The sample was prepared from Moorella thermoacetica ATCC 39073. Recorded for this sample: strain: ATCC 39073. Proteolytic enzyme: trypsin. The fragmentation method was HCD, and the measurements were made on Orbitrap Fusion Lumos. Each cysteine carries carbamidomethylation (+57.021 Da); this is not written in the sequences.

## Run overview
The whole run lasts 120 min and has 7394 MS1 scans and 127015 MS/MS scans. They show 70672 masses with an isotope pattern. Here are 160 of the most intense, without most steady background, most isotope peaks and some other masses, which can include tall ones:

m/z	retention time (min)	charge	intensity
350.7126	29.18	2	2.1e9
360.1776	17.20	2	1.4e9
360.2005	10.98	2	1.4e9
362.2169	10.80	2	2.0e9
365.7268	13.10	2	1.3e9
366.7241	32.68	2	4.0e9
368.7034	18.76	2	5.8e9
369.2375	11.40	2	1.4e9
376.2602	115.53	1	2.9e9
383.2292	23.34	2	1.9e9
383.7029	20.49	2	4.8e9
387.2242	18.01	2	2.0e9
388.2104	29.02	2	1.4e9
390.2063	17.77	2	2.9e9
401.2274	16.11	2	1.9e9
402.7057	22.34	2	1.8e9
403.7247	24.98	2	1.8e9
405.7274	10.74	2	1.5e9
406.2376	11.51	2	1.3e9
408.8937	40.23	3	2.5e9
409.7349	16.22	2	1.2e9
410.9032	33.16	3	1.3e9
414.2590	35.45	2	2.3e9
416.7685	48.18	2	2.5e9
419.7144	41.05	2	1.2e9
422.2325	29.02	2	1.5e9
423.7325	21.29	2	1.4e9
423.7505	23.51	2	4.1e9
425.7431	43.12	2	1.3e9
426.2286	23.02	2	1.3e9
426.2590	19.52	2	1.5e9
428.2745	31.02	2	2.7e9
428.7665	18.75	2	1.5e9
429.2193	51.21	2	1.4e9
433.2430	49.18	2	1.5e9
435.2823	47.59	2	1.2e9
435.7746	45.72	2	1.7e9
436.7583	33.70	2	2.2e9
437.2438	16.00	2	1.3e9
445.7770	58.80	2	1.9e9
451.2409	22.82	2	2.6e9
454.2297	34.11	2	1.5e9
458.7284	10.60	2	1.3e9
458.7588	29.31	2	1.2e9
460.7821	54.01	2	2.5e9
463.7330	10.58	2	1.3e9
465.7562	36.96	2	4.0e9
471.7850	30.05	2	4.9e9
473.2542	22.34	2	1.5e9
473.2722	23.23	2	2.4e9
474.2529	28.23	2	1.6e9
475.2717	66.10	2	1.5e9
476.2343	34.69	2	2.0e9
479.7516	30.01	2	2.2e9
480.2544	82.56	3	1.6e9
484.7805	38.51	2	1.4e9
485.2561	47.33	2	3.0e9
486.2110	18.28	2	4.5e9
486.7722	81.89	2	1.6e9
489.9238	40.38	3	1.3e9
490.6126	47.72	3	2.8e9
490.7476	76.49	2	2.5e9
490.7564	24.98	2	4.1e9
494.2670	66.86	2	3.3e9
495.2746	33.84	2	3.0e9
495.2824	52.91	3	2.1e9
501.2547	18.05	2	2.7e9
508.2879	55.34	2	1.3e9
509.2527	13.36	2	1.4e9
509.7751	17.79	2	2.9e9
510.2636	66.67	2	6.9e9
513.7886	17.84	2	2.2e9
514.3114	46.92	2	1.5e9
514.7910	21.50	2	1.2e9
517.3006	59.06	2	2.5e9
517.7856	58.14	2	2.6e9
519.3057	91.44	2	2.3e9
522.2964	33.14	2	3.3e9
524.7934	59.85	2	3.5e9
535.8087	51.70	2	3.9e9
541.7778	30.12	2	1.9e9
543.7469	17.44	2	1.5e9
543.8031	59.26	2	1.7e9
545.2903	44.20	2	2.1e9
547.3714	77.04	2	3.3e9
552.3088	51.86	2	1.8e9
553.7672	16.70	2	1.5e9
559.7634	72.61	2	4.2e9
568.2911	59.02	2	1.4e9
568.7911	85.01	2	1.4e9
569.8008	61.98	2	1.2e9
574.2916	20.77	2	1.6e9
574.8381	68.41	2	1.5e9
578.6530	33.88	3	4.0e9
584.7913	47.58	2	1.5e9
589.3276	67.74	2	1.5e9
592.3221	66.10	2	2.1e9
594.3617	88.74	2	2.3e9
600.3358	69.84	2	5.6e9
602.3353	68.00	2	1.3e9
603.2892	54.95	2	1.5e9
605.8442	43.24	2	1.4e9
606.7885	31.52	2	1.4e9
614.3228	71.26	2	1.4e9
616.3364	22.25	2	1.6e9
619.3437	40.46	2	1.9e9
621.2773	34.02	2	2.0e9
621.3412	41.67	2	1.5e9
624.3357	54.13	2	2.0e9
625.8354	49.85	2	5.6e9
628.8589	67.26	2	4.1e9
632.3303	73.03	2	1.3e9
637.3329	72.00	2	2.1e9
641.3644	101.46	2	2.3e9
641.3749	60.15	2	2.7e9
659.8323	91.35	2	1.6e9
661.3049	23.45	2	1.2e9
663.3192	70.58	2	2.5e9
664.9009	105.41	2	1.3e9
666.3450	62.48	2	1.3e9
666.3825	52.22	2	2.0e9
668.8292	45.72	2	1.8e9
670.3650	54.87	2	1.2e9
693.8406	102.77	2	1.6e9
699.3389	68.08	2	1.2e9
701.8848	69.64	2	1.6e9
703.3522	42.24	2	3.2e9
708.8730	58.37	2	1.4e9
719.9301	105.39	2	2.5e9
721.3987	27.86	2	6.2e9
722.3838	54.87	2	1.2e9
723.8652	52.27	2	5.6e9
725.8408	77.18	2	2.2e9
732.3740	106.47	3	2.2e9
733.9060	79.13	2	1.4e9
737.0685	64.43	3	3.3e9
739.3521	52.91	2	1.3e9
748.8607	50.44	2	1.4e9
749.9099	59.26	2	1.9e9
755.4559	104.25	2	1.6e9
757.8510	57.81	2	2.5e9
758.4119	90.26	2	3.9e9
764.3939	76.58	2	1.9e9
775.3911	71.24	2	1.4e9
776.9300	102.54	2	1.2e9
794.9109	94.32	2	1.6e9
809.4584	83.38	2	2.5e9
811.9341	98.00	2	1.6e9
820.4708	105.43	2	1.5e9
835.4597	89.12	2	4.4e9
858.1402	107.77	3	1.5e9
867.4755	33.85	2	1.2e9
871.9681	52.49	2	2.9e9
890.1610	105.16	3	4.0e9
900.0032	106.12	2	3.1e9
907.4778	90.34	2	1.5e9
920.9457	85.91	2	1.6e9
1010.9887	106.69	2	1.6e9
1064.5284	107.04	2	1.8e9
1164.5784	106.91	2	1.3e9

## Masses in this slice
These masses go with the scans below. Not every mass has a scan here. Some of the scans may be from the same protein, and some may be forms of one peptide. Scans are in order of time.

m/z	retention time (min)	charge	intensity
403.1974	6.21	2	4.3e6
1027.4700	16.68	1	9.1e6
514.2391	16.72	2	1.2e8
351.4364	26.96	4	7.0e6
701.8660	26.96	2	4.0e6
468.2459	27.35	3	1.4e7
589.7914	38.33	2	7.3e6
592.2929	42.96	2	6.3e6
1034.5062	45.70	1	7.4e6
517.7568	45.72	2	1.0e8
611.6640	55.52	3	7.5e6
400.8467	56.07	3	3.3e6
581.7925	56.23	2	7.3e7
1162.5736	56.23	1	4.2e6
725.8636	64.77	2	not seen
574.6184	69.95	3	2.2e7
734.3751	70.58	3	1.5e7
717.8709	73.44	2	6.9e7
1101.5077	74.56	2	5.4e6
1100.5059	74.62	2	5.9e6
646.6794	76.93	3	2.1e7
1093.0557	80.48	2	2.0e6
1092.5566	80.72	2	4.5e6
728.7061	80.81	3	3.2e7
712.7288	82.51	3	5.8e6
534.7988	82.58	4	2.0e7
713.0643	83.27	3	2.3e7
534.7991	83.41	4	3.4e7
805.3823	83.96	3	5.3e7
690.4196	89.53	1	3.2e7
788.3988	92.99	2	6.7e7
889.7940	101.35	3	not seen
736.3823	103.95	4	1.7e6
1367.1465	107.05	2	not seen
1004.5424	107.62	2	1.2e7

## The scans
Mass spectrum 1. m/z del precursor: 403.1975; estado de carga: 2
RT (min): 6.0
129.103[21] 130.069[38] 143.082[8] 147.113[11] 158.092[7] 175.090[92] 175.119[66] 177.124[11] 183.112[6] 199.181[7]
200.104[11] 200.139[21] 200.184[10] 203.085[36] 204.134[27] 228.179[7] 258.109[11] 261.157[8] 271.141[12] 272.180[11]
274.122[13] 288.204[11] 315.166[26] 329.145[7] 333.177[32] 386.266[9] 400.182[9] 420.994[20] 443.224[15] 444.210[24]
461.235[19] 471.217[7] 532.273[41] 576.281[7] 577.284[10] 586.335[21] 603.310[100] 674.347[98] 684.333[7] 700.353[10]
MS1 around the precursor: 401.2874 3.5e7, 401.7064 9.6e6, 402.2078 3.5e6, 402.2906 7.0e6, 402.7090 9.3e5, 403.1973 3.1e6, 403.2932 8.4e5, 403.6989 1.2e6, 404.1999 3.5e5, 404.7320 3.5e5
Call: MAAAQEGK, 0.99
Protein: NADP(+)-dependent formate dehydrogenase subunit alpha (fdhA, P77908)
What each peak is: y6 (603.310), y7 (674.347), a2 (175.090), y5 (532.273), b2 (203.085), y3 (333.177), y2 (204.134), y3-18 (315.166), y4-17 (444.210), y1-18 (129.103), y4 (461.235), y4-18 (443.224), b3 (274.122), internal-AAQ (271.141), y1 (147.113), internal-QE (258.109), internal-AQ (200.104), internal-AAQE (400.182), internal-AA (143.082), internal-AQE (329.145)

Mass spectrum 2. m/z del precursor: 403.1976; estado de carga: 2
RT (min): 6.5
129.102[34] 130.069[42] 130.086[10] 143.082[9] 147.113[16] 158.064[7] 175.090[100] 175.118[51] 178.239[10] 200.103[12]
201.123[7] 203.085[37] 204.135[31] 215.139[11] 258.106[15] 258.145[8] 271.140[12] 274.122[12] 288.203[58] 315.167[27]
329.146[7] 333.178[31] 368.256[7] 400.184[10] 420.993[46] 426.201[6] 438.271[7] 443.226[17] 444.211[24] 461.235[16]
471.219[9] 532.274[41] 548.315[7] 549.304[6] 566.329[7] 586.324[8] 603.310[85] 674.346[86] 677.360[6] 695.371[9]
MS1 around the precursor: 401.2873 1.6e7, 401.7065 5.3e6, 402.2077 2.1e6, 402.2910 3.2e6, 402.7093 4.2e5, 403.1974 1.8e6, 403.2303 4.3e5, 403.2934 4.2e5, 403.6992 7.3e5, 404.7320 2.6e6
The same precursor as scan 1 and at about the same time. The peaks in common include scan 1's b3, y1, y2, y3, y4, y5, y6 and y7.
Call: MAAAQEGK, 0.99
Protein: NADP(+)-dependent formate dehydrogenase subunit alpha (fdhA, P77908)
What each peak is: a2 (175.090), y7 (674.346), y6 (603.310), y5 (532.274), b2 (203.085), y1-18 (129.102), y2 (204.135), y3 (333.178), y3-18 (315.167), y4-17 (444.211), y4-18 (443.226), y4 (461.235), y1 (147.113), internal-AQ (200.103), internal-AAQ (271.140), b3 (274.122), internal-AAQE (400.184), y1-17 (130.086), internal-AA (143.082), internal-AQE (329.146)

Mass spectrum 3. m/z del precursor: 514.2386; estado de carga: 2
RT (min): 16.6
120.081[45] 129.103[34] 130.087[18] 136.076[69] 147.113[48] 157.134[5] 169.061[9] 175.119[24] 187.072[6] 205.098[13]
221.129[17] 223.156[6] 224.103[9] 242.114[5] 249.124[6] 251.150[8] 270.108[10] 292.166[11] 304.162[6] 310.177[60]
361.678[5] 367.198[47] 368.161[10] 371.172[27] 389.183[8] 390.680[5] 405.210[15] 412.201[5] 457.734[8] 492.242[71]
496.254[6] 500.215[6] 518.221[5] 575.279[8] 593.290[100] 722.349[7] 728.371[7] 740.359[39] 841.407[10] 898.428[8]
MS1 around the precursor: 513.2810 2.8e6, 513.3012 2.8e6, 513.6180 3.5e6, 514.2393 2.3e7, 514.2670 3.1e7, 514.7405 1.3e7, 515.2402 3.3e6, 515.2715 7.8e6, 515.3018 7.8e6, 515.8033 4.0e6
Call: EGTFTSTER, 0.99
Protein: NADP(+)-dependent formate dehydrogenase subunit alpha (fdhA, P77908)
What each peak is: y5 (593.290), y4 (492.242), imm F (120.081), y6 (740.359), y1 (175.119), internal-TF-28 (221.129), y3 (405.210), y7 (841.407), b3-18 (270.108), b2-18 (169.061), y8 (898.428), y5-18 (575.279), y6-18 (722.349), b2 (187.072), y2 (304.162), internal-TF (249.124), b5-18 (518.221), y6-18^2 (361.678), y7-18^2 (412.201)

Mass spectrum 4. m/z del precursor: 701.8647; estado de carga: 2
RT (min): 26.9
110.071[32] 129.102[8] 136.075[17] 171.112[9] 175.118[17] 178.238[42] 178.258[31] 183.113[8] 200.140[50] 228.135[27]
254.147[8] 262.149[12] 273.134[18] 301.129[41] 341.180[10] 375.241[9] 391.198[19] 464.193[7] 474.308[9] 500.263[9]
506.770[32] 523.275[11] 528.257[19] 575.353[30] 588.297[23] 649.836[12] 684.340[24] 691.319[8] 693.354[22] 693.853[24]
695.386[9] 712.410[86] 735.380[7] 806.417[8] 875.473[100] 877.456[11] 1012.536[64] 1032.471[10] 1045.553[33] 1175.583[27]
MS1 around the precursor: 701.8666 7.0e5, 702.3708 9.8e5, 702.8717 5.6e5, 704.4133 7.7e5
Call: NLYHYHTVISR, 0.99
Protein: NADP(+)-dependent formate dehydrogenase subunit alpha (fdhA, P77908)
What each peak is: y7 (875.473), y6 (712.410), y8 (1012.536), a2 (200.140), internal-YH (301.129), y8^2 (506.770), imm H (110.071), y5 (575.353), y9 (1175.583), b2 (228.135), p-17^2 13C (693.853), y9^2 (588.297), p-17^2 (693.354), b3 (391.198), b4 (528.257), internal-YH-28 (273.134), y1 (175.118), imm Y (136.075), y2 (262.149), y3 (375.241), y6-17 (695.386), a4 (500.263), y4 (474.308), b5 (691.319), internal-YHY (464.193)

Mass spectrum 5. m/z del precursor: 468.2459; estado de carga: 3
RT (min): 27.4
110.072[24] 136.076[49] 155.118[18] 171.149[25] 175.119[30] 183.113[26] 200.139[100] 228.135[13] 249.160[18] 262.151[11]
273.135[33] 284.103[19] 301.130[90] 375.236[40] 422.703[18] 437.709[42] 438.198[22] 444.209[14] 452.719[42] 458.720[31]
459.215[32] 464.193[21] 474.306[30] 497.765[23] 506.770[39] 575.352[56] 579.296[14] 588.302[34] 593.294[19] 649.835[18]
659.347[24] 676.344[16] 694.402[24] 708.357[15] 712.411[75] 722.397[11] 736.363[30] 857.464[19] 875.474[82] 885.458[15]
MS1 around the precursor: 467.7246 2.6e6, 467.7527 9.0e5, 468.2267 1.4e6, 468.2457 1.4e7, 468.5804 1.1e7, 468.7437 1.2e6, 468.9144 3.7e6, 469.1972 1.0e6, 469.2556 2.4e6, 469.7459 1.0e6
The same neutral mass as scan 4, at another charge and at about the same time. Shared peaks include scan 4's y2, y3, y4, y5, y6, y7, y8^2 and y9^2.
Call: NLYHYHTVISR, 0.99
Protein: NADP(+)-dependent formate dehydrogenase subunit alpha (fdhA, P77908)
What each peak is: a2 (200.139), internal-YH (301.130), y7 (875.474), y6 (712.411), y5 (575.352), imm Y (136.076), y3 (375.236), y8^2 (506.770), y9^2 (588.302), internal-YH-28 (273.135), y1 (175.119), y4 (474.306), imm H (110.072), y6-18 (694.402), y8-18^2 (497.765), internal-YHY (464.193), y7-18 (857.464), y9-18^2 (579.296), b2 (228.135), y2 (262.151)

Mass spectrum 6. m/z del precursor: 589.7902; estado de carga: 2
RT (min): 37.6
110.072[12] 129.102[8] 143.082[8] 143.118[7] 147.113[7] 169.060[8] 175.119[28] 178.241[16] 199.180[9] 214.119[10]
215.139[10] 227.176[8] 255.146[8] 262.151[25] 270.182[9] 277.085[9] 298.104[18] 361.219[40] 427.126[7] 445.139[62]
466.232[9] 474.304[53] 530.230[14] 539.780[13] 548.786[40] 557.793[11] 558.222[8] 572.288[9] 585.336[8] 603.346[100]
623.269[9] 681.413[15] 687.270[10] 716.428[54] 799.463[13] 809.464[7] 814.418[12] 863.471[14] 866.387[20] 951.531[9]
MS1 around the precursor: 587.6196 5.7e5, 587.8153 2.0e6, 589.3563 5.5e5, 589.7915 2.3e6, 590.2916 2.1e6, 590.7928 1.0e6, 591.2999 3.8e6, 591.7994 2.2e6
Call: EGEM[Oxidation]IEIVSR, 0.99
Protein: NADP(+)-dependent formate dehydrogenase subunit alpha (fdhA, P77908)
What each peak is: y5 (603.346), b4-18 (445.139), y6 (716.428), y4 (474.304), y3 (361.219), y1 (175.119), y2 (262.151), b3-18 (298.104), y7 (863.471), y7-64 (799.463), p-64^2 (557.793), b6-18 (687.270), internal-EM[Oxidation] (277.085), b5-18 (558.222), b2-18 (169.060), y5-18 (585.336)

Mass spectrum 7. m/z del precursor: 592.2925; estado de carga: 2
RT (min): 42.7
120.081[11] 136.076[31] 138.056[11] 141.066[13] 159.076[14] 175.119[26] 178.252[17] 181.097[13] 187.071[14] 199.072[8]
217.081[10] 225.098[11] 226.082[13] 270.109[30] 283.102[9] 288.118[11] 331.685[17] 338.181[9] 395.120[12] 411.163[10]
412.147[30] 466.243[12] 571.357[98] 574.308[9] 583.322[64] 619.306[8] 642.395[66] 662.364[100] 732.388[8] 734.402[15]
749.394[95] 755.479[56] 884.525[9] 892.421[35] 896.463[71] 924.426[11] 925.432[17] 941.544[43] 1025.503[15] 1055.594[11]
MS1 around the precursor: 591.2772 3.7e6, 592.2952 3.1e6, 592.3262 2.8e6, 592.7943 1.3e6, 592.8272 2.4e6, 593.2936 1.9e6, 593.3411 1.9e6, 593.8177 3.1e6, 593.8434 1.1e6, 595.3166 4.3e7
Call: EGTFTSTERR, 0.50
Protein: NADP(+)-dependent formate dehydrogenase subunit alpha (fdhA, P77908), if the peptide is right
What each peak is: y6 (749.394), y7 (896.463), b3-18 (270.109), y1 (175.119), a2 (159.076), b2 (187.071), b3 (288.118), imm F (120.081)
Probably co-isolated: QNGELAPLSVR [z=2] - y5 (571.357), y6 (642.395), y7 (755.479), y8 (884.525), y9 (941.544)

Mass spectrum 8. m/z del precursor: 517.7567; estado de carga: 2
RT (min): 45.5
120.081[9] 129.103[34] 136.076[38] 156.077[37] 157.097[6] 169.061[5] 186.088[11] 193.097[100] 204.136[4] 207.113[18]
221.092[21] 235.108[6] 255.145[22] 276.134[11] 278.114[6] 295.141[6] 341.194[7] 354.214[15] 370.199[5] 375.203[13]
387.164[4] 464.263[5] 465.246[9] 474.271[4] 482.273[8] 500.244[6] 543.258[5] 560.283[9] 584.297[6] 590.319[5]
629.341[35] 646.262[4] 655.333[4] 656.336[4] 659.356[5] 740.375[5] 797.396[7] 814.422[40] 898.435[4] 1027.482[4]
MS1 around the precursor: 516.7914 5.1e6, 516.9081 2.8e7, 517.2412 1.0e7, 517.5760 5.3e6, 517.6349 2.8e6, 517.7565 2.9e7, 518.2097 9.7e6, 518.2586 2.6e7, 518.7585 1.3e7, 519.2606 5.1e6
Call: GYGQFQVVH, 0.99
Protein: NADP(+)-dependent formate dehydrogenase subunit alpha (fdhA, P77908)
What each peak is: a2 (193.097), y7 (814.422), imm Y (136.076), y1 (156.077), y5 (629.341), y2 (255.145), b2 (221.092), y3 (354.214), internal-FQV (375.203), internal-GQ (186.088), internal-QF (276.134), y4-17 (465.246), imm F (120.081), y4 (482.273), y7-17 (797.396), b3 (278.114), y6-17 (740.375), y4-18 (464.263), internal-FQVV (474.271)

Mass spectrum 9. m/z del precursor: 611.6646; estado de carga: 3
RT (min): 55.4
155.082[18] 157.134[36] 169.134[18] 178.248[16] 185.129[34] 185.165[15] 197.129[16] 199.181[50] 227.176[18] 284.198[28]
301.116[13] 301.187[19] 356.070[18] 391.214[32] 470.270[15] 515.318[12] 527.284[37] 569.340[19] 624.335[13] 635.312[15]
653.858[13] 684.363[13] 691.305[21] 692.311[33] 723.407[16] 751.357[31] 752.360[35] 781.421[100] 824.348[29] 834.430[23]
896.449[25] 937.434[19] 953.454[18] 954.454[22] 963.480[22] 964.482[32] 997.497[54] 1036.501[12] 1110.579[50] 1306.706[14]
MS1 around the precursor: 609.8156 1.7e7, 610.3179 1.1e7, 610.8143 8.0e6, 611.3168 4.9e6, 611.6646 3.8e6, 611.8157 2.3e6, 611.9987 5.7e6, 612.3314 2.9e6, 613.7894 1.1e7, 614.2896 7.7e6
Call: ILGENPVLTDPDVSHVK, 0.99
Protein: NADP(+)-dependent formate dehydrogenase subunit alpha (fdhA, P77908)
What each peak is: y7 (781.421), y9 (997.497), y10 (1110.579), a2 (199.181), b5 (527.284), y7^2 (391.214), b3 (284.198), y8 (896.449), y5 (569.340), internal-PV-28 (169.134), b2 (227.176), b7 (723.407), internal-PV (197.129), y4 (470.270), internal-PDVSHV (635.312), y12 (1306.706), internal-GEN (301.116), y12^2 (653.858), b6 (624.335), y6 (684.363)

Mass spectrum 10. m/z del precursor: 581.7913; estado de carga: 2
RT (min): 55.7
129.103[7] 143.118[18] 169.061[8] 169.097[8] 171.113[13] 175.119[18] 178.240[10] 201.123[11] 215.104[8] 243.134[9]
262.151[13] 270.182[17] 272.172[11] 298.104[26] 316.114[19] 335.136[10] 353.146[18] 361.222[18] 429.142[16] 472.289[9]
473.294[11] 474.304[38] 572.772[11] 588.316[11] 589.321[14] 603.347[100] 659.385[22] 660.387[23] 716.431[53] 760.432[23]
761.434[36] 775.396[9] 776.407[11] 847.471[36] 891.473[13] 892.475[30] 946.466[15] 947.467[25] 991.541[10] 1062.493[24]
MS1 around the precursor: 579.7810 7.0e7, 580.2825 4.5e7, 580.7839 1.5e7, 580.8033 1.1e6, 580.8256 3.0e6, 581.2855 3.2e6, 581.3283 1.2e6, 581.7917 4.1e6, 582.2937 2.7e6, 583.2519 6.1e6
Compared with scan 6, this peptide measures about 16.00 Da lighter. The peaks in common include that scan's y1, y2, y3, y4, y5 and y6. Moved by the same mass: that scan's y7 to 847.471.
Call: EGEMIEIVSR, 0.99
Protein: NADP(+)-dependent formate dehydrogenase subunit alpha (fdhA, P77908)
What each peak is: y5 (603.347), y6 (716.431), y4 (474.304), y7 (847.471), b3-18 (298.104), b3 (316.114), y3 (361.222), y1 (175.119), b4-18 (429.142), y2 (262.151), internal-IE (243.134), b2-18 (169.061)
Probably co-isolated: GIVMTGGGSLIR [z=2] - b2 (171.113), b3 (270.182), y7 (659.385), y8 (760.432), y9 (891.473)

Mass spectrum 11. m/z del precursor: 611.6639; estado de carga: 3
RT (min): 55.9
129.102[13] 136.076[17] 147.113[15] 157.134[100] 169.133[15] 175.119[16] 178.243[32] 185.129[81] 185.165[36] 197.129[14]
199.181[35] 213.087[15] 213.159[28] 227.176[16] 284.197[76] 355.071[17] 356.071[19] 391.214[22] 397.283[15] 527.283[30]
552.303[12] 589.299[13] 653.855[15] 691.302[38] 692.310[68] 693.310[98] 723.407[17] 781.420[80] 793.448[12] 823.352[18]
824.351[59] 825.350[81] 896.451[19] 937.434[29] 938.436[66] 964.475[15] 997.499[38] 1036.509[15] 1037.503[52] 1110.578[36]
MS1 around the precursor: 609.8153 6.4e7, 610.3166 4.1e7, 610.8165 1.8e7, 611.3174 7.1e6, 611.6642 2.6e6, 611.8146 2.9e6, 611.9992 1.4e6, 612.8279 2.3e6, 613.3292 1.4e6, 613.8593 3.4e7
Same precursor as scan 9 and at about the same time. Shared peaks include that scan's b5, b7, y7, y7^2, y8, y9, y10 and y12^2.
Call: ILGENPVLTDPDVSHVK, 0.99
Protein: NADP(+)-dependent formate dehydrogenase subunit alpha (fdhA, P77908)
What each peak is: y7 (781.420), b3 (284.197), y9 (997.499), y10 (1110.578), a2 (199.181), b5 (527.283), y7^2 (391.214), y8 (896.451), b7 (723.407), b2 (227.176), y12^2 (653.855), y1 (147.113), y1-18 (129.102)

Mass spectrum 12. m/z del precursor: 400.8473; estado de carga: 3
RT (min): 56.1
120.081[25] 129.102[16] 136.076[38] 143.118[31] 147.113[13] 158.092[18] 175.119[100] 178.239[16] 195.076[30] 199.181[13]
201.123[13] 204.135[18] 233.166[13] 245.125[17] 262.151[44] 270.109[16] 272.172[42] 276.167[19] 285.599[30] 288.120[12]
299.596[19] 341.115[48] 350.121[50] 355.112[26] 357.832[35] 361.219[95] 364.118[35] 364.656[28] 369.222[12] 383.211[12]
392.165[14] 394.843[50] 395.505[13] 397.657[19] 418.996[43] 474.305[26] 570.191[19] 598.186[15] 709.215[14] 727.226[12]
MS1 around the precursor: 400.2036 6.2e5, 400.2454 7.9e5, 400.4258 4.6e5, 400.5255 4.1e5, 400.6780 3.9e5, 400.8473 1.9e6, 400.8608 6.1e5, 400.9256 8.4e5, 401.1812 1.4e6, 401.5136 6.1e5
Relative to scan 10, the neutral mass is about 37.95 Da heavier. The peaks in common include that scan's y1, y2, y3 and y4.
Call: EGEMIEIVSR, carrying a calcium ion in place of two protons (+37.947 Da) at an undetermined site, 0.90
Protein: NADP(+)-dependent formate dehydrogenase subunit alpha (fdhA, P77908)
What each peak is: y1 (175.119), y3 (361.219), p-18^3 (394.843), y2 (262.151), y9^3 (357.832), y4 (474.305), a5 (570.191), y1-17 (158.092), y2-17 (245.125), b5 (598.186), b6-18 (709.215), b6 (727.226)

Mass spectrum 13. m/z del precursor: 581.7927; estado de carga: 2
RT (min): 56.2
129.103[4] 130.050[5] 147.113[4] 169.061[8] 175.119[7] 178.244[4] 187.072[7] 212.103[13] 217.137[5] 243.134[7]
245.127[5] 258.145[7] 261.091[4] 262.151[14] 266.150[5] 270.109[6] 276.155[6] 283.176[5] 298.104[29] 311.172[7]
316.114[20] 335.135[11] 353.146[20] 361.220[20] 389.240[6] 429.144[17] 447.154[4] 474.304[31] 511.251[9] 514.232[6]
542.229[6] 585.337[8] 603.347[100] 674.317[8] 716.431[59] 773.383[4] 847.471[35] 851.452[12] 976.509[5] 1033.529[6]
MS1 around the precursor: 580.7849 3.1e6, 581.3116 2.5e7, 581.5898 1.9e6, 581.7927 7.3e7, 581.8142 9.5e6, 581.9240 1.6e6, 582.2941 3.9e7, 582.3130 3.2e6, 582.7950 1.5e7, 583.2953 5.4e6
Same precursor as scan 10. Shared peaks include that scan's b3, y1, y2, y3, y4, y5, y6 and y7.
Call: EGEMIEIVSR, 0.99
Protein: NADP(+)-dependent formate dehydrogenase subunit alpha (fdhA, P77908)
What each peak is: y5 (603.347), y6 (716.431), y7 (847.471), y4 (474.304), b3-18 (298.104), y3 (361.220), b3 (316.114), b4-18 (429.144), y2 (262.151), b2-18 (169.061), y5-18 (585.337), b2 (187.072), internal-IE (243.134), y1 (175.119), b5-18 (542.229), y9 (1033.529), y8 (976.509), y2-17 (245.127), internal-EM (261.091), b4 (447.154)

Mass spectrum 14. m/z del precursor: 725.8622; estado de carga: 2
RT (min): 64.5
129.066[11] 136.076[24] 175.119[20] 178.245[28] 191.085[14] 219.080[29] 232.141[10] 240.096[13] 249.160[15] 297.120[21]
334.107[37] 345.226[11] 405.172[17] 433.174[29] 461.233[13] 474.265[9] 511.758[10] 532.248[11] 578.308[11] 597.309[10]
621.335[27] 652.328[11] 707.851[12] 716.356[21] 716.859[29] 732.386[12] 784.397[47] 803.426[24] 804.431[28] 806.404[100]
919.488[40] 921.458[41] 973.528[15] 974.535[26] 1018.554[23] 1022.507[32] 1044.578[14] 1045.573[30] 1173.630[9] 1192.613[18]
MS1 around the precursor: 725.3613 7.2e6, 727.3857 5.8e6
Call: EQGLTHYFEIGR selected as M+1, 0.90
Protein: 3-isopropylmalate dehydratase large subunit (leuC, Q2RG98)
What each peak is: y6 (784.397), y7 (921.458), y8 (1022.507), p-18^2 13C (716.859), y5 (621.335), imm Y (136.076), p-18^2 (716.356), b3-18 (297.120), y1 (175.119), y10 (1192.613), y7^2 (461.233), b2-18 (240.096), y3 (345.226), y11-17^2 (652.328), y2 (232.141), y8^2 (511.758), y4 (474.265)
Probably co-isolated: LYQAGIASVEIER [z=2] - y6 (732.386), y7 (803.426), b8 (804.431), y9 (973.528)

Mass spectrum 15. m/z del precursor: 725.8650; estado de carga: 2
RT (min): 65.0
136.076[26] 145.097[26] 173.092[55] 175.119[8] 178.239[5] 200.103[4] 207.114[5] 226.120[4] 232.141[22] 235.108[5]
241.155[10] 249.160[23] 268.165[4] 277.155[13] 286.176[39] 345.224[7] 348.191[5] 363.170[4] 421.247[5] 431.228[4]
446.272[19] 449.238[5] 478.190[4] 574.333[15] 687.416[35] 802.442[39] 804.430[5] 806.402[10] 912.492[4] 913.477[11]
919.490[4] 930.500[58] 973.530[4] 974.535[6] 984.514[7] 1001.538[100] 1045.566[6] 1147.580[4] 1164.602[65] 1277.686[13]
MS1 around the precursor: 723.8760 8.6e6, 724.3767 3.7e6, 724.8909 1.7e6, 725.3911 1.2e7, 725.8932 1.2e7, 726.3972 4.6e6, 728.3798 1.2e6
Call: M[Oxidation]ADVVLPGASFAEK, 0.60 / KM[Oxidation]AASNRVVMDGR, 0.10
Protein: NADP(+)-dependent formate dehydrogenase subunit alpha (fdhA, P77908), if the peptide is right
What each peak is under the best match: y10-17 (1001.538), y8 (806.402), y9 (919.490)

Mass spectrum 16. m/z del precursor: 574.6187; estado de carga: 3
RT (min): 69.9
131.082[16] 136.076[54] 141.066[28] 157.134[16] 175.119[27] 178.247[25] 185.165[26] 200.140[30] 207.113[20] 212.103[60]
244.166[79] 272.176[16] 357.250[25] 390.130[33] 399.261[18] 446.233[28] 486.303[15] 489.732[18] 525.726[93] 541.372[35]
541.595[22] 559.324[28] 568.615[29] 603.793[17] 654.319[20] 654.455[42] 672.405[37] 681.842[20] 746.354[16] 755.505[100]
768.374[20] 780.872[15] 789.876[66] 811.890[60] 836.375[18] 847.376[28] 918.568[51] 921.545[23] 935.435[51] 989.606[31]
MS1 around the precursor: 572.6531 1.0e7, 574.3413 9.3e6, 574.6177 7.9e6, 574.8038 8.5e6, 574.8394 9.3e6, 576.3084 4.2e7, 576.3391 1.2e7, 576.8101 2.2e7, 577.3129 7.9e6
Call: VSEVTGVPAGDIIEAAR with a calcium ion in place of two protons (+37.947 Da); the site is not settled, 0.90
Protein: NADP(+)-dependent formate dehydrogenase subunit alpha (fdhA, P77908)
What each peak is: y16^2 (811.890), y9-18 (935.435), y6 (672.405), p-18^3 (568.615), y5 (559.324), y4 (446.233), y1 (175.119), y16^3 (541.595), y13^2 (654.319), y15^2 (768.374), y12^2 (603.793)

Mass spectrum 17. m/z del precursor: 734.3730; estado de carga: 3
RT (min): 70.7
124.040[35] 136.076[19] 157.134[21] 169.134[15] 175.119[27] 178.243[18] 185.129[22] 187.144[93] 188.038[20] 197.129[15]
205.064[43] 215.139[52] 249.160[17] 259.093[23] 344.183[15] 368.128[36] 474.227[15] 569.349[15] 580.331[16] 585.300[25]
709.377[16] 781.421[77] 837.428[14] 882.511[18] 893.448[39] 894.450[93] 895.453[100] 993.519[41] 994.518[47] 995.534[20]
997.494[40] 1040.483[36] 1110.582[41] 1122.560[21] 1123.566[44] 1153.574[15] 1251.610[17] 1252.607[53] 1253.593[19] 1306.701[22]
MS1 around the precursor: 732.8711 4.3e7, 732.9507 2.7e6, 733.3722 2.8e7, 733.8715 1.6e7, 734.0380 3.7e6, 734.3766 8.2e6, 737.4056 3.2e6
Call: GM[Oxidation]YILGENPVLTDPDVSHVK selected as M+1, 0.90
Protein: NADP(+)-dependent formate dehydrogenase subunit alpha (fdhA, P77908)
What each peak is: y7 (781.421), b2 (205.064), y10 (1110.582), y9 (997.494), b3 (368.128), y12 (1306.701), imm Y (136.076)

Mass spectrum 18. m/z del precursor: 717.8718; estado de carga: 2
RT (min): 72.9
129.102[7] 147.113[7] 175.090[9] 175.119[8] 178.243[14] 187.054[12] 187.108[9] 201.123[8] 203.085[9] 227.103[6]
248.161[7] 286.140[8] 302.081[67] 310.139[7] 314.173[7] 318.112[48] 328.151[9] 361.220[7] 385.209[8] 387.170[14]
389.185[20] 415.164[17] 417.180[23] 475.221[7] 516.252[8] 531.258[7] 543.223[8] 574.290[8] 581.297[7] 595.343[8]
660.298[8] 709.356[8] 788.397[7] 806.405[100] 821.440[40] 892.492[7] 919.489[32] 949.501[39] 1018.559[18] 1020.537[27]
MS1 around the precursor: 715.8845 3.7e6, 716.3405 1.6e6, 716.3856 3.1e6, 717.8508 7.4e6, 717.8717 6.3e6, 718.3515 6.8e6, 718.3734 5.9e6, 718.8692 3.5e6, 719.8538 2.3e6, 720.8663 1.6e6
Call: MADVVLPGASFAEK, 0.99
Protein: NADP(+)-dependent formate dehydrogenase subunit alpha (fdhA, P77908)
What each peak is: y8 (806.405), b3 (318.112), y9 (919.489), b4 (417.180), a4 (389.185), y10 (1018.559), b2 (203.085), a2 (175.090), y7 (709.356), internal-ADV (286.140), internal-ADVV (385.209), b5 (516.252), internal-DVV (314.173), y1 (147.113), internal-PGASFA (531.258), y8-18 (788.397), y1-18 (129.102), y5 (581.297)

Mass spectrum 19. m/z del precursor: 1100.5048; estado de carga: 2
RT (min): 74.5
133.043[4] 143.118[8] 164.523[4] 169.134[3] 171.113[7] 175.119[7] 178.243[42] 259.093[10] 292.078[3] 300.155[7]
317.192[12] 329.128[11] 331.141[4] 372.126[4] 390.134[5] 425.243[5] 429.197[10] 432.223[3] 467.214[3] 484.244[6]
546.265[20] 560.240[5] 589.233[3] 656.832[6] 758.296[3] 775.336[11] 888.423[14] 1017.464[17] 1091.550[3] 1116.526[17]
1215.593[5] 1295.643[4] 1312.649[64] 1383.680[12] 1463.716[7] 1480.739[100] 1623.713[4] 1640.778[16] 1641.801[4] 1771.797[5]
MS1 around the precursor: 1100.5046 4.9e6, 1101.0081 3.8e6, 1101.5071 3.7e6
Call: GLEEMCPAPVVEINDNDAAR, 0.99
Protein: NADP(+)-dependent formate dehydrogenase subunit alpha (fdhA, P77908)
What each peak is: y14 (1480.739), y12 (1312.649), y5 (546.265), y9 (1017.464), y10 (1116.526), y15 (1640.778), y8 (888.423), y3 (317.192), y13 (1383.680), y7 (775.336), internal-CPA (329.128), internal-EE (259.093), b4 (429.197), a2 (143.118), b3 (300.155), y14-17 (1463.716), b2 (171.113), y1 (175.119), y12^2 (656.832), b5 (560.240), y16 (1771.797), y11 (1215.593), internal-EEM (390.134), imm C(cam) (133.043), y15-17 (1623.713), y12-17 (1295.643), y4 (432.223), y7-17 (758.296), internal-MC (292.078)

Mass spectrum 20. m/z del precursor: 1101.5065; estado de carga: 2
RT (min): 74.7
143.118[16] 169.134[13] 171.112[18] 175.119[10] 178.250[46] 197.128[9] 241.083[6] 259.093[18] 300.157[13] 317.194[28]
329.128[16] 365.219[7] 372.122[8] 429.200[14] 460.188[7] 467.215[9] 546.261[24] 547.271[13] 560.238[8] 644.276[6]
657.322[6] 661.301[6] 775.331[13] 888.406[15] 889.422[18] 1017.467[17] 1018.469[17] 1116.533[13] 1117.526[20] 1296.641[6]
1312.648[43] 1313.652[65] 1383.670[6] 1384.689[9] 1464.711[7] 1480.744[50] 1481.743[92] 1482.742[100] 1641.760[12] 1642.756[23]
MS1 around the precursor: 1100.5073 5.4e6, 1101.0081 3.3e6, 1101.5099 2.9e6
Call: GLEEMCPAPVVEINDNDAAR selected as M+2, 0.99
Protein: NADP(+)-dependent formate dehydrogenase subunit alpha (fdhA, P77908)
What each peak is: y14 13C2 (1482.742), y14 13C (1481.743), y12 13C (1313.652), y14 (1480.744), y12 (1312.648), y3 (317.194), y5 (546.261), b2 (171.112), y9 (1017.467), y9 13C (1018.469), internal-CPA (329.128), a2 (143.118), y8 (888.406), b4 (429.200), y10 (1116.533), y7 (775.331), b3 (300.157), y1 (175.119), b5 (560.238), internal-PAPV (365.219), y6 (661.301), y13 (1383.670), y6-17 (644.276)

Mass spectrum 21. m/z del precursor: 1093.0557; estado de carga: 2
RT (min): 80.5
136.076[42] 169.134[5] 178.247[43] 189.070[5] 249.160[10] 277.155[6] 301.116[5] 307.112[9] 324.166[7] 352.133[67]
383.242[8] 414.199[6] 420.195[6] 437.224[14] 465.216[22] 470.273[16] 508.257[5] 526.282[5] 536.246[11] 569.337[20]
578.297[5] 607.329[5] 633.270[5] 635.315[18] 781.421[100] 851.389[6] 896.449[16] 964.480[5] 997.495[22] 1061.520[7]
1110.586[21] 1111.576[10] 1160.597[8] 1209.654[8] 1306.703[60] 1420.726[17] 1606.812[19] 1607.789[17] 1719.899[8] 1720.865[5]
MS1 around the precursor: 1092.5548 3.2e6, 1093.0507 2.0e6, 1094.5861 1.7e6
Call: GMYILGENPVLTDPDVSHVK selected as M+1, 0.99
Protein: NADP(+)-dependent formate dehydrogenase subunit alpha (fdhA, P77908)
What each peak is: y7 (781.421), b3 (352.133), y12 (1306.703), imm Y (136.076), y9 (997.495), b4 (465.216), y10 (1110.586), y5 (569.337), y15 (1606.812), b6 (635.315), y13 (1420.726), y4 (470.273), y8 (896.449), a4 (437.224), internal-PDVSH (536.246), internal-YI-28 (249.160), y16 (1719.899), y3 (383.242), y11 (1209.654), internal-VSH (324.166), internal-LGEN (414.199), internal-YI (277.155), b2 (189.070), internal-GEN (301.116), a6 (607.329), b5 (578.297)

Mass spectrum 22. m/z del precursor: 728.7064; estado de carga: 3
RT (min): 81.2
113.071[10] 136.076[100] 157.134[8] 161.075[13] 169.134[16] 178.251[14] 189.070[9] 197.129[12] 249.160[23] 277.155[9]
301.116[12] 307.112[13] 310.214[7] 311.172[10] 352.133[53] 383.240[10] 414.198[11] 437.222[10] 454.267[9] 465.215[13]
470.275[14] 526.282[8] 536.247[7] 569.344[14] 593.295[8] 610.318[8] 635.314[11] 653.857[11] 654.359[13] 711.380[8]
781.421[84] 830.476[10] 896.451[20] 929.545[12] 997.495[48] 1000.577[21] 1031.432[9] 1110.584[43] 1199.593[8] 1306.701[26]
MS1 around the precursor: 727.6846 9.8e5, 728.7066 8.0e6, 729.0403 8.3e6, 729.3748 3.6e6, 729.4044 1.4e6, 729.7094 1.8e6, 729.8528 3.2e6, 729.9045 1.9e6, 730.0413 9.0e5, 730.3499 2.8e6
Relative to scan 9, the neutral mass is about 351.13 Da heavier. Recurring here: that scan's y4, y5, y7, y8, y9, y10, y12 and y12^2. Shifted by that mass: scan 9's b3 to 635.314 (b6 here).
Call: GMYILGENPVLTDPDVSHVK, 0.99
Protein: NADP(+)-dependent formate dehydrogenase subunit alpha (fdhA, P77908)
What each peak is: imm Y (136.076), y7 (781.421), b3 (352.133), y9 (997.495), y10 (1110.584), y12 (1306.701), internal-YI-28 (249.160), y8 (896.451), internal-PV-28 (169.134), y5 (569.344), y4 (470.275), y12^2 13C (654.359), b4 (465.215), a2 (161.075), internal-GEN (301.116), internal-PV (197.129), b6 (635.314), y12^2 (653.857), internal-LGEN (414.198), a4 (437.222), y3 (383.240), internal-NPV (311.172), internal-YI (277.155), b2 (189.070), internal-PDVSH (536.247), internal-PVL (310.214)

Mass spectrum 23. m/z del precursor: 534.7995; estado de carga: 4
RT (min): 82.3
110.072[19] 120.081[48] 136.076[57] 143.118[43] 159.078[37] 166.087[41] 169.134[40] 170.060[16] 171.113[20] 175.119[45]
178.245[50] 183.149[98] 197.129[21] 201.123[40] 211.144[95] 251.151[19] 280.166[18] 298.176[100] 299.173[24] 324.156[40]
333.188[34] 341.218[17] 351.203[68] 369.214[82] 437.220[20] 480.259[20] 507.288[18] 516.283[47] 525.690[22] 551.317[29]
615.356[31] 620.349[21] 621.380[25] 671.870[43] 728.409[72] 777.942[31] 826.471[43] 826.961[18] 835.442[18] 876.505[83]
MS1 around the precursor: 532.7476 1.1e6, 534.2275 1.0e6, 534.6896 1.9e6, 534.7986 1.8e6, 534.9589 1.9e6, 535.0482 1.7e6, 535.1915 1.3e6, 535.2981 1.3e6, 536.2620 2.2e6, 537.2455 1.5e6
Call: GLQWPVLSLEHPGTPVLHR, 0.99
Protein: NADP(+)-dependent formate dehydrogenase subunit alpha (fdhA, P77908)
What each peak is: internal-TPV (298.176), y8 (876.505), y13^2 (728.409), y1 (175.119), y12^2 (671.870), y15^2 (826.471), a2 (143.118), y14^2 (777.942), y15^3 (551.317), y5 (621.380), b3 (299.173), b2 (171.113), imm H (110.072), internal-TPV-18 (280.166), y9^2 (507.288)

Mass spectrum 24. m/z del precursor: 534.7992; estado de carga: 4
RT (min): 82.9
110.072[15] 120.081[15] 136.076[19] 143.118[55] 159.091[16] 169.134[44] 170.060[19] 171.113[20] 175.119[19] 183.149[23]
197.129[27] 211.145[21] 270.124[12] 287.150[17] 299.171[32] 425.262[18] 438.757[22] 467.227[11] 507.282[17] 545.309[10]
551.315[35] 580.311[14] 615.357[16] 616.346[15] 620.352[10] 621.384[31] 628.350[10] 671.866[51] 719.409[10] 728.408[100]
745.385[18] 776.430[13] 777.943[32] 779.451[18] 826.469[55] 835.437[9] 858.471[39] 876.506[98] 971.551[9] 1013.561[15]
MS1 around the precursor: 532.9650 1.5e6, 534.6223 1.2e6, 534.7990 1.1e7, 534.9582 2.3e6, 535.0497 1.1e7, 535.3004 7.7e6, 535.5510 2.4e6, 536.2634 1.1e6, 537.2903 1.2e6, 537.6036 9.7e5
The same precursor as scan 23. Shared peaks include scan 23's y5, y8, y9^2, y12^2, y13^2, y14^2, y15^2 and y15^3.
Call: GLQWPVLSLEHPGTPVLHR, 0.99
Protein: NADP(+)-dependent formate dehydrogenase subunit alpha (fdhA, P77908)
What each peak is: y13^2 (728.408), y8 (876.506), y15^2 (826.469), a2 (143.118), y12^2 (671.866), internal-PV-28 (169.134), y15^3 (551.315), y14^2 (777.943), b3 (299.171), y5 (621.384), internal-PV (197.129), y8^2 (438.757), b2 (171.113), y1 (175.119), y3 (425.262), y7 (779.451), y9^2 (507.282), imm W (159.091), imm H (110.072), y9 (1013.561), internal-SLEH (467.227), y11^2 (628.350), y13-18^2 (719.409)

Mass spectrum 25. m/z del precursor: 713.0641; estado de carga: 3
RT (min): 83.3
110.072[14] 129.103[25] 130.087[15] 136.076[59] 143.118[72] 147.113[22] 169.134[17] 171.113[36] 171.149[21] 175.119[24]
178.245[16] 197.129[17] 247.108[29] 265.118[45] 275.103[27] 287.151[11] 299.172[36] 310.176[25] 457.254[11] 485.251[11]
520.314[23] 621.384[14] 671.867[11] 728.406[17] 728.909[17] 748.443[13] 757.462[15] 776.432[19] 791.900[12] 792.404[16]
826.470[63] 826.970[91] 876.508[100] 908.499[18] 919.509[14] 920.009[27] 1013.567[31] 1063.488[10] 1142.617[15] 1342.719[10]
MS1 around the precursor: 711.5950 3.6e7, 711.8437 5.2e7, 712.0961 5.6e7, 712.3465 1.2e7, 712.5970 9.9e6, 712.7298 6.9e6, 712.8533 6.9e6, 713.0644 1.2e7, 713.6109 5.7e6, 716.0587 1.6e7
Call: GLQWPVLSLEHPGTPVLHR selected as M+1, 0.99
Protein: NADP(+)-dependent formate dehydrogenase subunit alpha (fdhA, P77908)
What each peak is: y8 (876.508), y15^2 13C (826.970), a2 (143.118), y15^2 (826.470), b3 (299.172), b2 (171.113), y9 (1013.567), y16^2 13C (920.009), y1 (175.119), internal-PV-28 (169.134), internal-PV (197.129), y13^2 13C (728.909), y13^2 (728.406), y10 (1142.617), y16^2 (919.509), y5 (621.384), imm H (110.072), a4 (457.254), y12^2 (671.867), b4 (485.251), y12 (1342.719)

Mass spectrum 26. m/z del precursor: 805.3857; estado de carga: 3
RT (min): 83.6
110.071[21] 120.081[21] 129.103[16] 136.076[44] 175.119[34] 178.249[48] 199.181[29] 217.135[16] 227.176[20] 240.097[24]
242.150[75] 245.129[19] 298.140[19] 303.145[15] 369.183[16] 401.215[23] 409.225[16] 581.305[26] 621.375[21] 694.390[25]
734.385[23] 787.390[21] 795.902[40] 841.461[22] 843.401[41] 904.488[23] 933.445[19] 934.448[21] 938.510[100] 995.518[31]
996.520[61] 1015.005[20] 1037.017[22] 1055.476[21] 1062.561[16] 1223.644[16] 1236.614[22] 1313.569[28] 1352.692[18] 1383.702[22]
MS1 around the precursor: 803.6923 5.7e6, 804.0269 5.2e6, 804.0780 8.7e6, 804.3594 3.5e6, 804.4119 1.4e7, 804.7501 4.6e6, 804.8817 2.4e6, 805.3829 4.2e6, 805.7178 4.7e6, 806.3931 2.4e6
Call: YRPPAEEPDEEYPFLFTTGR, 0.90
Protein: NADP(+)-dependent formate dehydrogenase subunit alpha (fdhA, P77908)
What each peak is: y8 (938.510), imm Y (136.076), b7 (843.401), y1 (175.119), b11 (1313.569), y5 (581.305), y6 (694.390), y7 (841.461), imm F (120.081), b9 (1055.476), internal-PAE (298.140), b2-17 (303.145)

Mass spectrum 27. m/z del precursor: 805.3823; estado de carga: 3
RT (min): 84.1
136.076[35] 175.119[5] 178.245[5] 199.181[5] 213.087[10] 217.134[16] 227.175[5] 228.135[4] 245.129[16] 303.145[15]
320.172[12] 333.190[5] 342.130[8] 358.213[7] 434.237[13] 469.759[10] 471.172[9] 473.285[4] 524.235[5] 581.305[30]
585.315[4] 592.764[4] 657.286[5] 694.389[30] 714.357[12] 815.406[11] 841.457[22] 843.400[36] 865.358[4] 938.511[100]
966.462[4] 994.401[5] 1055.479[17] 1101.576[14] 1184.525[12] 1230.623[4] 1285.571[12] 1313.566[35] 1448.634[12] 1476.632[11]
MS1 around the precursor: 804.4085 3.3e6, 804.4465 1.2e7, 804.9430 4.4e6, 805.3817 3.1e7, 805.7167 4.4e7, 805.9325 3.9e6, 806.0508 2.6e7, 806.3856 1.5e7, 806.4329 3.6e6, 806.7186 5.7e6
Same precursor as scan 26. The peaks in common include that scan's b7, b9, b11, y1, y5, y6, y7 and y8.
Call: YRPPAEEPDEEYPFLFTTGR, 0.99
Protein: NADP(+)-dependent formate dehydrogenase subunit alpha (fdhA, P77908)
What each peak is: y8 (938.511), b7 (843.400), imm Y (136.076), b11 (1313.566), y5 (581.305), y6 (694.389), y7 (841.457), b9 (1055.479), internal-PF (245.129), internal-PF-28 (217.134), b2-17 (303.145), y9 (1101.576), y4 (434.237), b6 (714.357), a11 (1285.571), a12 (1448.634), b2 (320.172), b10 (1184.525), b12 (1476.632), a7 (815.406), y8^2 (469.759), internal-PD (213.087), internal-EEPD (471.172), internal-EPD (342.130), internal-PFL (358.213), internal-PPAEE (524.235), y1 (175.119), b11^2 (657.286), y3 (333.190), b5 (585.315), y10 (1230.623), b10^2 (592.764)

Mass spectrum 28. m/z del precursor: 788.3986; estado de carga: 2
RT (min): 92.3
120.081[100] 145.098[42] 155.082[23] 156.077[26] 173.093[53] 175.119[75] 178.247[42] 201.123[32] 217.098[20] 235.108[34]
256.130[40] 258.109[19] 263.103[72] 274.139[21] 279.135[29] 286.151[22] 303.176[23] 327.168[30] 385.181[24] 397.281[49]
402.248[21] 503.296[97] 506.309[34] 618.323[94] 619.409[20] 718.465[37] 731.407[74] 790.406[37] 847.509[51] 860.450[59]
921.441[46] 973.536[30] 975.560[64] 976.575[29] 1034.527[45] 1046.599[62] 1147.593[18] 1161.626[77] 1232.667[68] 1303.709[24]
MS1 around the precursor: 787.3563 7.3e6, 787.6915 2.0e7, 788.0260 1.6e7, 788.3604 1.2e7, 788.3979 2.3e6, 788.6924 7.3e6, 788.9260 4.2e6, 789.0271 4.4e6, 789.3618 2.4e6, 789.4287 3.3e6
Call: no reliable match

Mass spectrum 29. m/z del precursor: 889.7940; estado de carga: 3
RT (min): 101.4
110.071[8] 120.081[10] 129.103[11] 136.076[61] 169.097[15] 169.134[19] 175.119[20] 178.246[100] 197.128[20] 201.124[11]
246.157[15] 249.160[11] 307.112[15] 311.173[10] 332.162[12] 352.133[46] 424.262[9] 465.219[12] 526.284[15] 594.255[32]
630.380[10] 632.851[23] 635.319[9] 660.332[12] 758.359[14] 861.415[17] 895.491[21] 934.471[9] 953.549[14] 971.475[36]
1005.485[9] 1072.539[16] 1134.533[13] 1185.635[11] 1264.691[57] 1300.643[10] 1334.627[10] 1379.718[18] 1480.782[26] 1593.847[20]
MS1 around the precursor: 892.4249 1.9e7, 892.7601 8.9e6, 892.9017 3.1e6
Call: GMYILGENPVLTDPDVSHVK[Acetyl]EALK, 0.40
Protein: NADP(+)-dependent formate dehydrogenase subunit alpha (fdhA, P77908), if the peptide is right
What each peak is: imm Y (136.076), y11 (1264.691), b3 (352.133), y13 (1480.782), y11^2 (632.851), y16^2 (895.491), y14 (1593.847), internal-PV (197.128), internal-PV-28 (169.134), y12 (1379.718), internal-PVLTD (526.284), y8 (953.549), b4 (465.219), y1-18 (129.103), internal-NPV (311.173), y5 (630.380), b6 (635.319), imm H (110.071)

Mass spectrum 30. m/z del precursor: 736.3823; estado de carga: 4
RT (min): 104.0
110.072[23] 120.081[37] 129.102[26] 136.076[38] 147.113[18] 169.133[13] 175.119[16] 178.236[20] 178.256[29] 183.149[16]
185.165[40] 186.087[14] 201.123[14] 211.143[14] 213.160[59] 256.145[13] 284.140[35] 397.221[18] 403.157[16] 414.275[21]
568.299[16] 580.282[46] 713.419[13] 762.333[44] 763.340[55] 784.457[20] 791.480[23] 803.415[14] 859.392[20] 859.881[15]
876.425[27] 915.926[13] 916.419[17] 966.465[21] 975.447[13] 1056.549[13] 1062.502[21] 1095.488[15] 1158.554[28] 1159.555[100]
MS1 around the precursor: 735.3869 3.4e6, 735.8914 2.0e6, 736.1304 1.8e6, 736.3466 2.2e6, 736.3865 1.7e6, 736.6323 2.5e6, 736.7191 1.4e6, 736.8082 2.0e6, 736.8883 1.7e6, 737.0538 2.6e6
Call: GQVFM[Oxidation]NFHFHEAAANLLTIAALDPVAK selected as M+1, 0.85
Protein: NADP(+)-dependent formate dehydrogenase subunit alpha (fdhA, P77908)
What each peak is: imm F (120.081), y1-18 (129.102), imm H (110.072), y4 (414.275), b15^2 (859.392), y8 (784.457), y1 (147.113), y2-17 (201.123), b2 (186.087), y7 (713.419), y5-18^2 (256.145), b16^2 (915.926)

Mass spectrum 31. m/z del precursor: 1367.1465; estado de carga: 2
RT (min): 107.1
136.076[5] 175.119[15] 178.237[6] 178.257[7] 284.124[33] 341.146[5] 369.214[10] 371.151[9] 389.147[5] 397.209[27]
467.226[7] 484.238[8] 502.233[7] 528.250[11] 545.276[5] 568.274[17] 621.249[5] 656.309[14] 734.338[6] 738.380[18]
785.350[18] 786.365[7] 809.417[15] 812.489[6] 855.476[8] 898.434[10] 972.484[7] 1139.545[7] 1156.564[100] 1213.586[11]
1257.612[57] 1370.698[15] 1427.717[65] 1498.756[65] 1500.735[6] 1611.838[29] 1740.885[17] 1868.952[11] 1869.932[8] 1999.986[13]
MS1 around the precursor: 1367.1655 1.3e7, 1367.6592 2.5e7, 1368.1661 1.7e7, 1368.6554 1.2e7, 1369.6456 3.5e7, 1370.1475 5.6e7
Call: YSSPGEIMQEIAGLTPSYAGITYER, 0.90
Protein: NADP(+)-dependent formate dehydrogenase subunit alpha (fdhA, P77908)
What each peak is: y10 (1156.564), y13 (1427.717), y14 (1498.756), y11 (1257.612), internal-PGE (284.124), y15 (1611.838), internal-PGEI (397.209), y6 (738.380), y16 (1740.885), y4 (568.274), y7 (809.417), y12 (1370.698), y1 (175.119), internal-PGEIMQ (656.309), y18 (1999.986), internal-PGEIM (528.250), y17 (1868.952), internal-GLTP (369.214), y3 (467.226), internal-EIMQ (502.233), y10-17 (1139.545), y8 (972.484), b7 (734.338), internal-MQE (389.147), imm Y (136.076), b6 (621.249)

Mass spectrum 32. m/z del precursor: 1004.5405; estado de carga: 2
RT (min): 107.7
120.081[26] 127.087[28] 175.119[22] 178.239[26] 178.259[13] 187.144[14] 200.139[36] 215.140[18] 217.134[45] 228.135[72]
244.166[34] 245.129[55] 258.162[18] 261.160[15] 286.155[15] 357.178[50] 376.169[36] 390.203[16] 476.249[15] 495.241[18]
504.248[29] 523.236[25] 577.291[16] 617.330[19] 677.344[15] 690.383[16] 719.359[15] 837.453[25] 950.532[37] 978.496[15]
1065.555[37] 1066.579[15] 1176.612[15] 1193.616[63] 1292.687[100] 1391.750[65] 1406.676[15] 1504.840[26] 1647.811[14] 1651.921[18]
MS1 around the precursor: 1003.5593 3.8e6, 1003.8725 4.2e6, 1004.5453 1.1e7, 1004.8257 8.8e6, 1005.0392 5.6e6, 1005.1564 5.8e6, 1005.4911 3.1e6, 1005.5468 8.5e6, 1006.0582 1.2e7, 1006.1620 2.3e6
Call: NLEFLVVQDIFLTETAR, 0.99
Protein: NADP(+)-dependent formate dehydrogenase subunit alpha (fdhA, P77908)
What each peak is: y11 (1292.687), b2 (228.135), y12 (1391.750), y10 (1193.616), b3 (357.178), y8 (950.532), y9 (1065.555), a2 (200.139), b4 (504.248), imm F (120.081), y13 (1504.840), y7 (837.453), y1 (175.119), b5 (617.330), internal-LT (215.140), y14 (1651.921), y6 (690.383), y5 (577.291), internal-LEF (390.203), internal-FL (261.160), y4 (476.249), internal-LT-28 (187.144)

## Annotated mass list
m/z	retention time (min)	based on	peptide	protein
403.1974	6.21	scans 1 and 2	MAAAQEGK	fdhA
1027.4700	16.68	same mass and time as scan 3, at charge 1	EGTFTSTER	fdhA
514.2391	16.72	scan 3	EGTFTSTER	fdhA
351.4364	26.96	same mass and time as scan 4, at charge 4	NLYHYHTVISR	fdhA
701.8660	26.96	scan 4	NLYHYHTVISR	fdhA
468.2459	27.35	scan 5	NLYHYHTVISR	fdhA
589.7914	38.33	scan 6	EGEM[Oxidation]IEIVSR	fdhA
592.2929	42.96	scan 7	EGTFTSTERR (only a guess)	fdhA, if the peptide is right
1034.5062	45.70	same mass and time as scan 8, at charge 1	GYGQFQVVH	fdhA
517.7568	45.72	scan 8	GYGQFQVVH	fdhA
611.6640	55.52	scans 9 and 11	ILGENPVLTDPDVSHVK	fdhA
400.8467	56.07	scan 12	EGEMIEIVSR with a calcium ion in place of two protons (+37.947 Da); the site is not settled	fdhA
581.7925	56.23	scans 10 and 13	EGEMIEIVSR	fdhA
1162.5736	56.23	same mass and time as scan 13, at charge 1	EGEMIEIVSR	fdhA
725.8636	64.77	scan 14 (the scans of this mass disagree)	EQGLTHYFEIGR selected as M+1	leuC
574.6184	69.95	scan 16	VSEVTGVPAGDIIEAAR plus a calcium ion in place of two protons (+37.947 Da), site not determined	fdhA
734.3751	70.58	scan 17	GM[Oxidation]YILGENPVLTDPDVSHVK selected as M+1	fdhA
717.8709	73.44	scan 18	MADVVLPGASFAEK	fdhA
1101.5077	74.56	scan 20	GLEEMCPAPVVEINDNDAAR selected as M+2	fdhA
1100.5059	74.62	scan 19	GLEEMCPAPVVEINDNDAAR	fdhA
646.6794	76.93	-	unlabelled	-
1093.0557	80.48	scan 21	GMYILGENPVLTDPDVSHVK selected as M+1	fdhA
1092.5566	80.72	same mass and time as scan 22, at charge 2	GMYILGENPVLTDPDVSHVK	fdhA
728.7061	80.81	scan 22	GMYILGENPVLTDPDVSHVK	fdhA
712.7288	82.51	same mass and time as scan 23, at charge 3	GLQWPVLSLEHPGTPVLHR	fdhA
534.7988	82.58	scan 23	GLQWPVLSLEHPGTPVLHR	fdhA
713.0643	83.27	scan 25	GLQWPVLSLEHPGTPVLHR selected as M+1	fdhA
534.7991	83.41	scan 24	GLQWPVLSLEHPGTPVLHR	fdhA
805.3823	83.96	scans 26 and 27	YRPPAEEPDEEYPFLFTTGR	fdhA
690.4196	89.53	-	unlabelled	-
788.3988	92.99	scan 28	unlabelled	-
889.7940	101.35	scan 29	GMYILGENPVLTDPDVSHVK[Acetyl]EALK (only a guess)	fdhA, if the peptide is right
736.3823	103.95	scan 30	GQVFM[Oxidation]NFHFHEAAANLLTIAALDPVAK selected as M+1	fdhA
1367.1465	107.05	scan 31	YSSPGEIMQEIAGLTPSYAGITYER	fdhA
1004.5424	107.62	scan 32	NLEFLVVQDIFLTETAR	fdhA

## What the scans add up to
- Scans 1, 2, 3, 4, 5, 6, 8, 9, 10, 11, 12, 13, 16, 17, 18, 19, 20, 21, 22, 23, 24, 25, 26, 27, 30, 31 and 32: 15 peptides of NADP(+)-dependent formate dehydrogenase subunit alpha (fdhA, P77908). These scans cover residues 485-501, 605-612, 615-634, 639-678, 713-737, 742-760, 766-805, 809-828, 833-842 and 859-885 of its 893 residues. Scans 7, 15 and 29 may belong here too.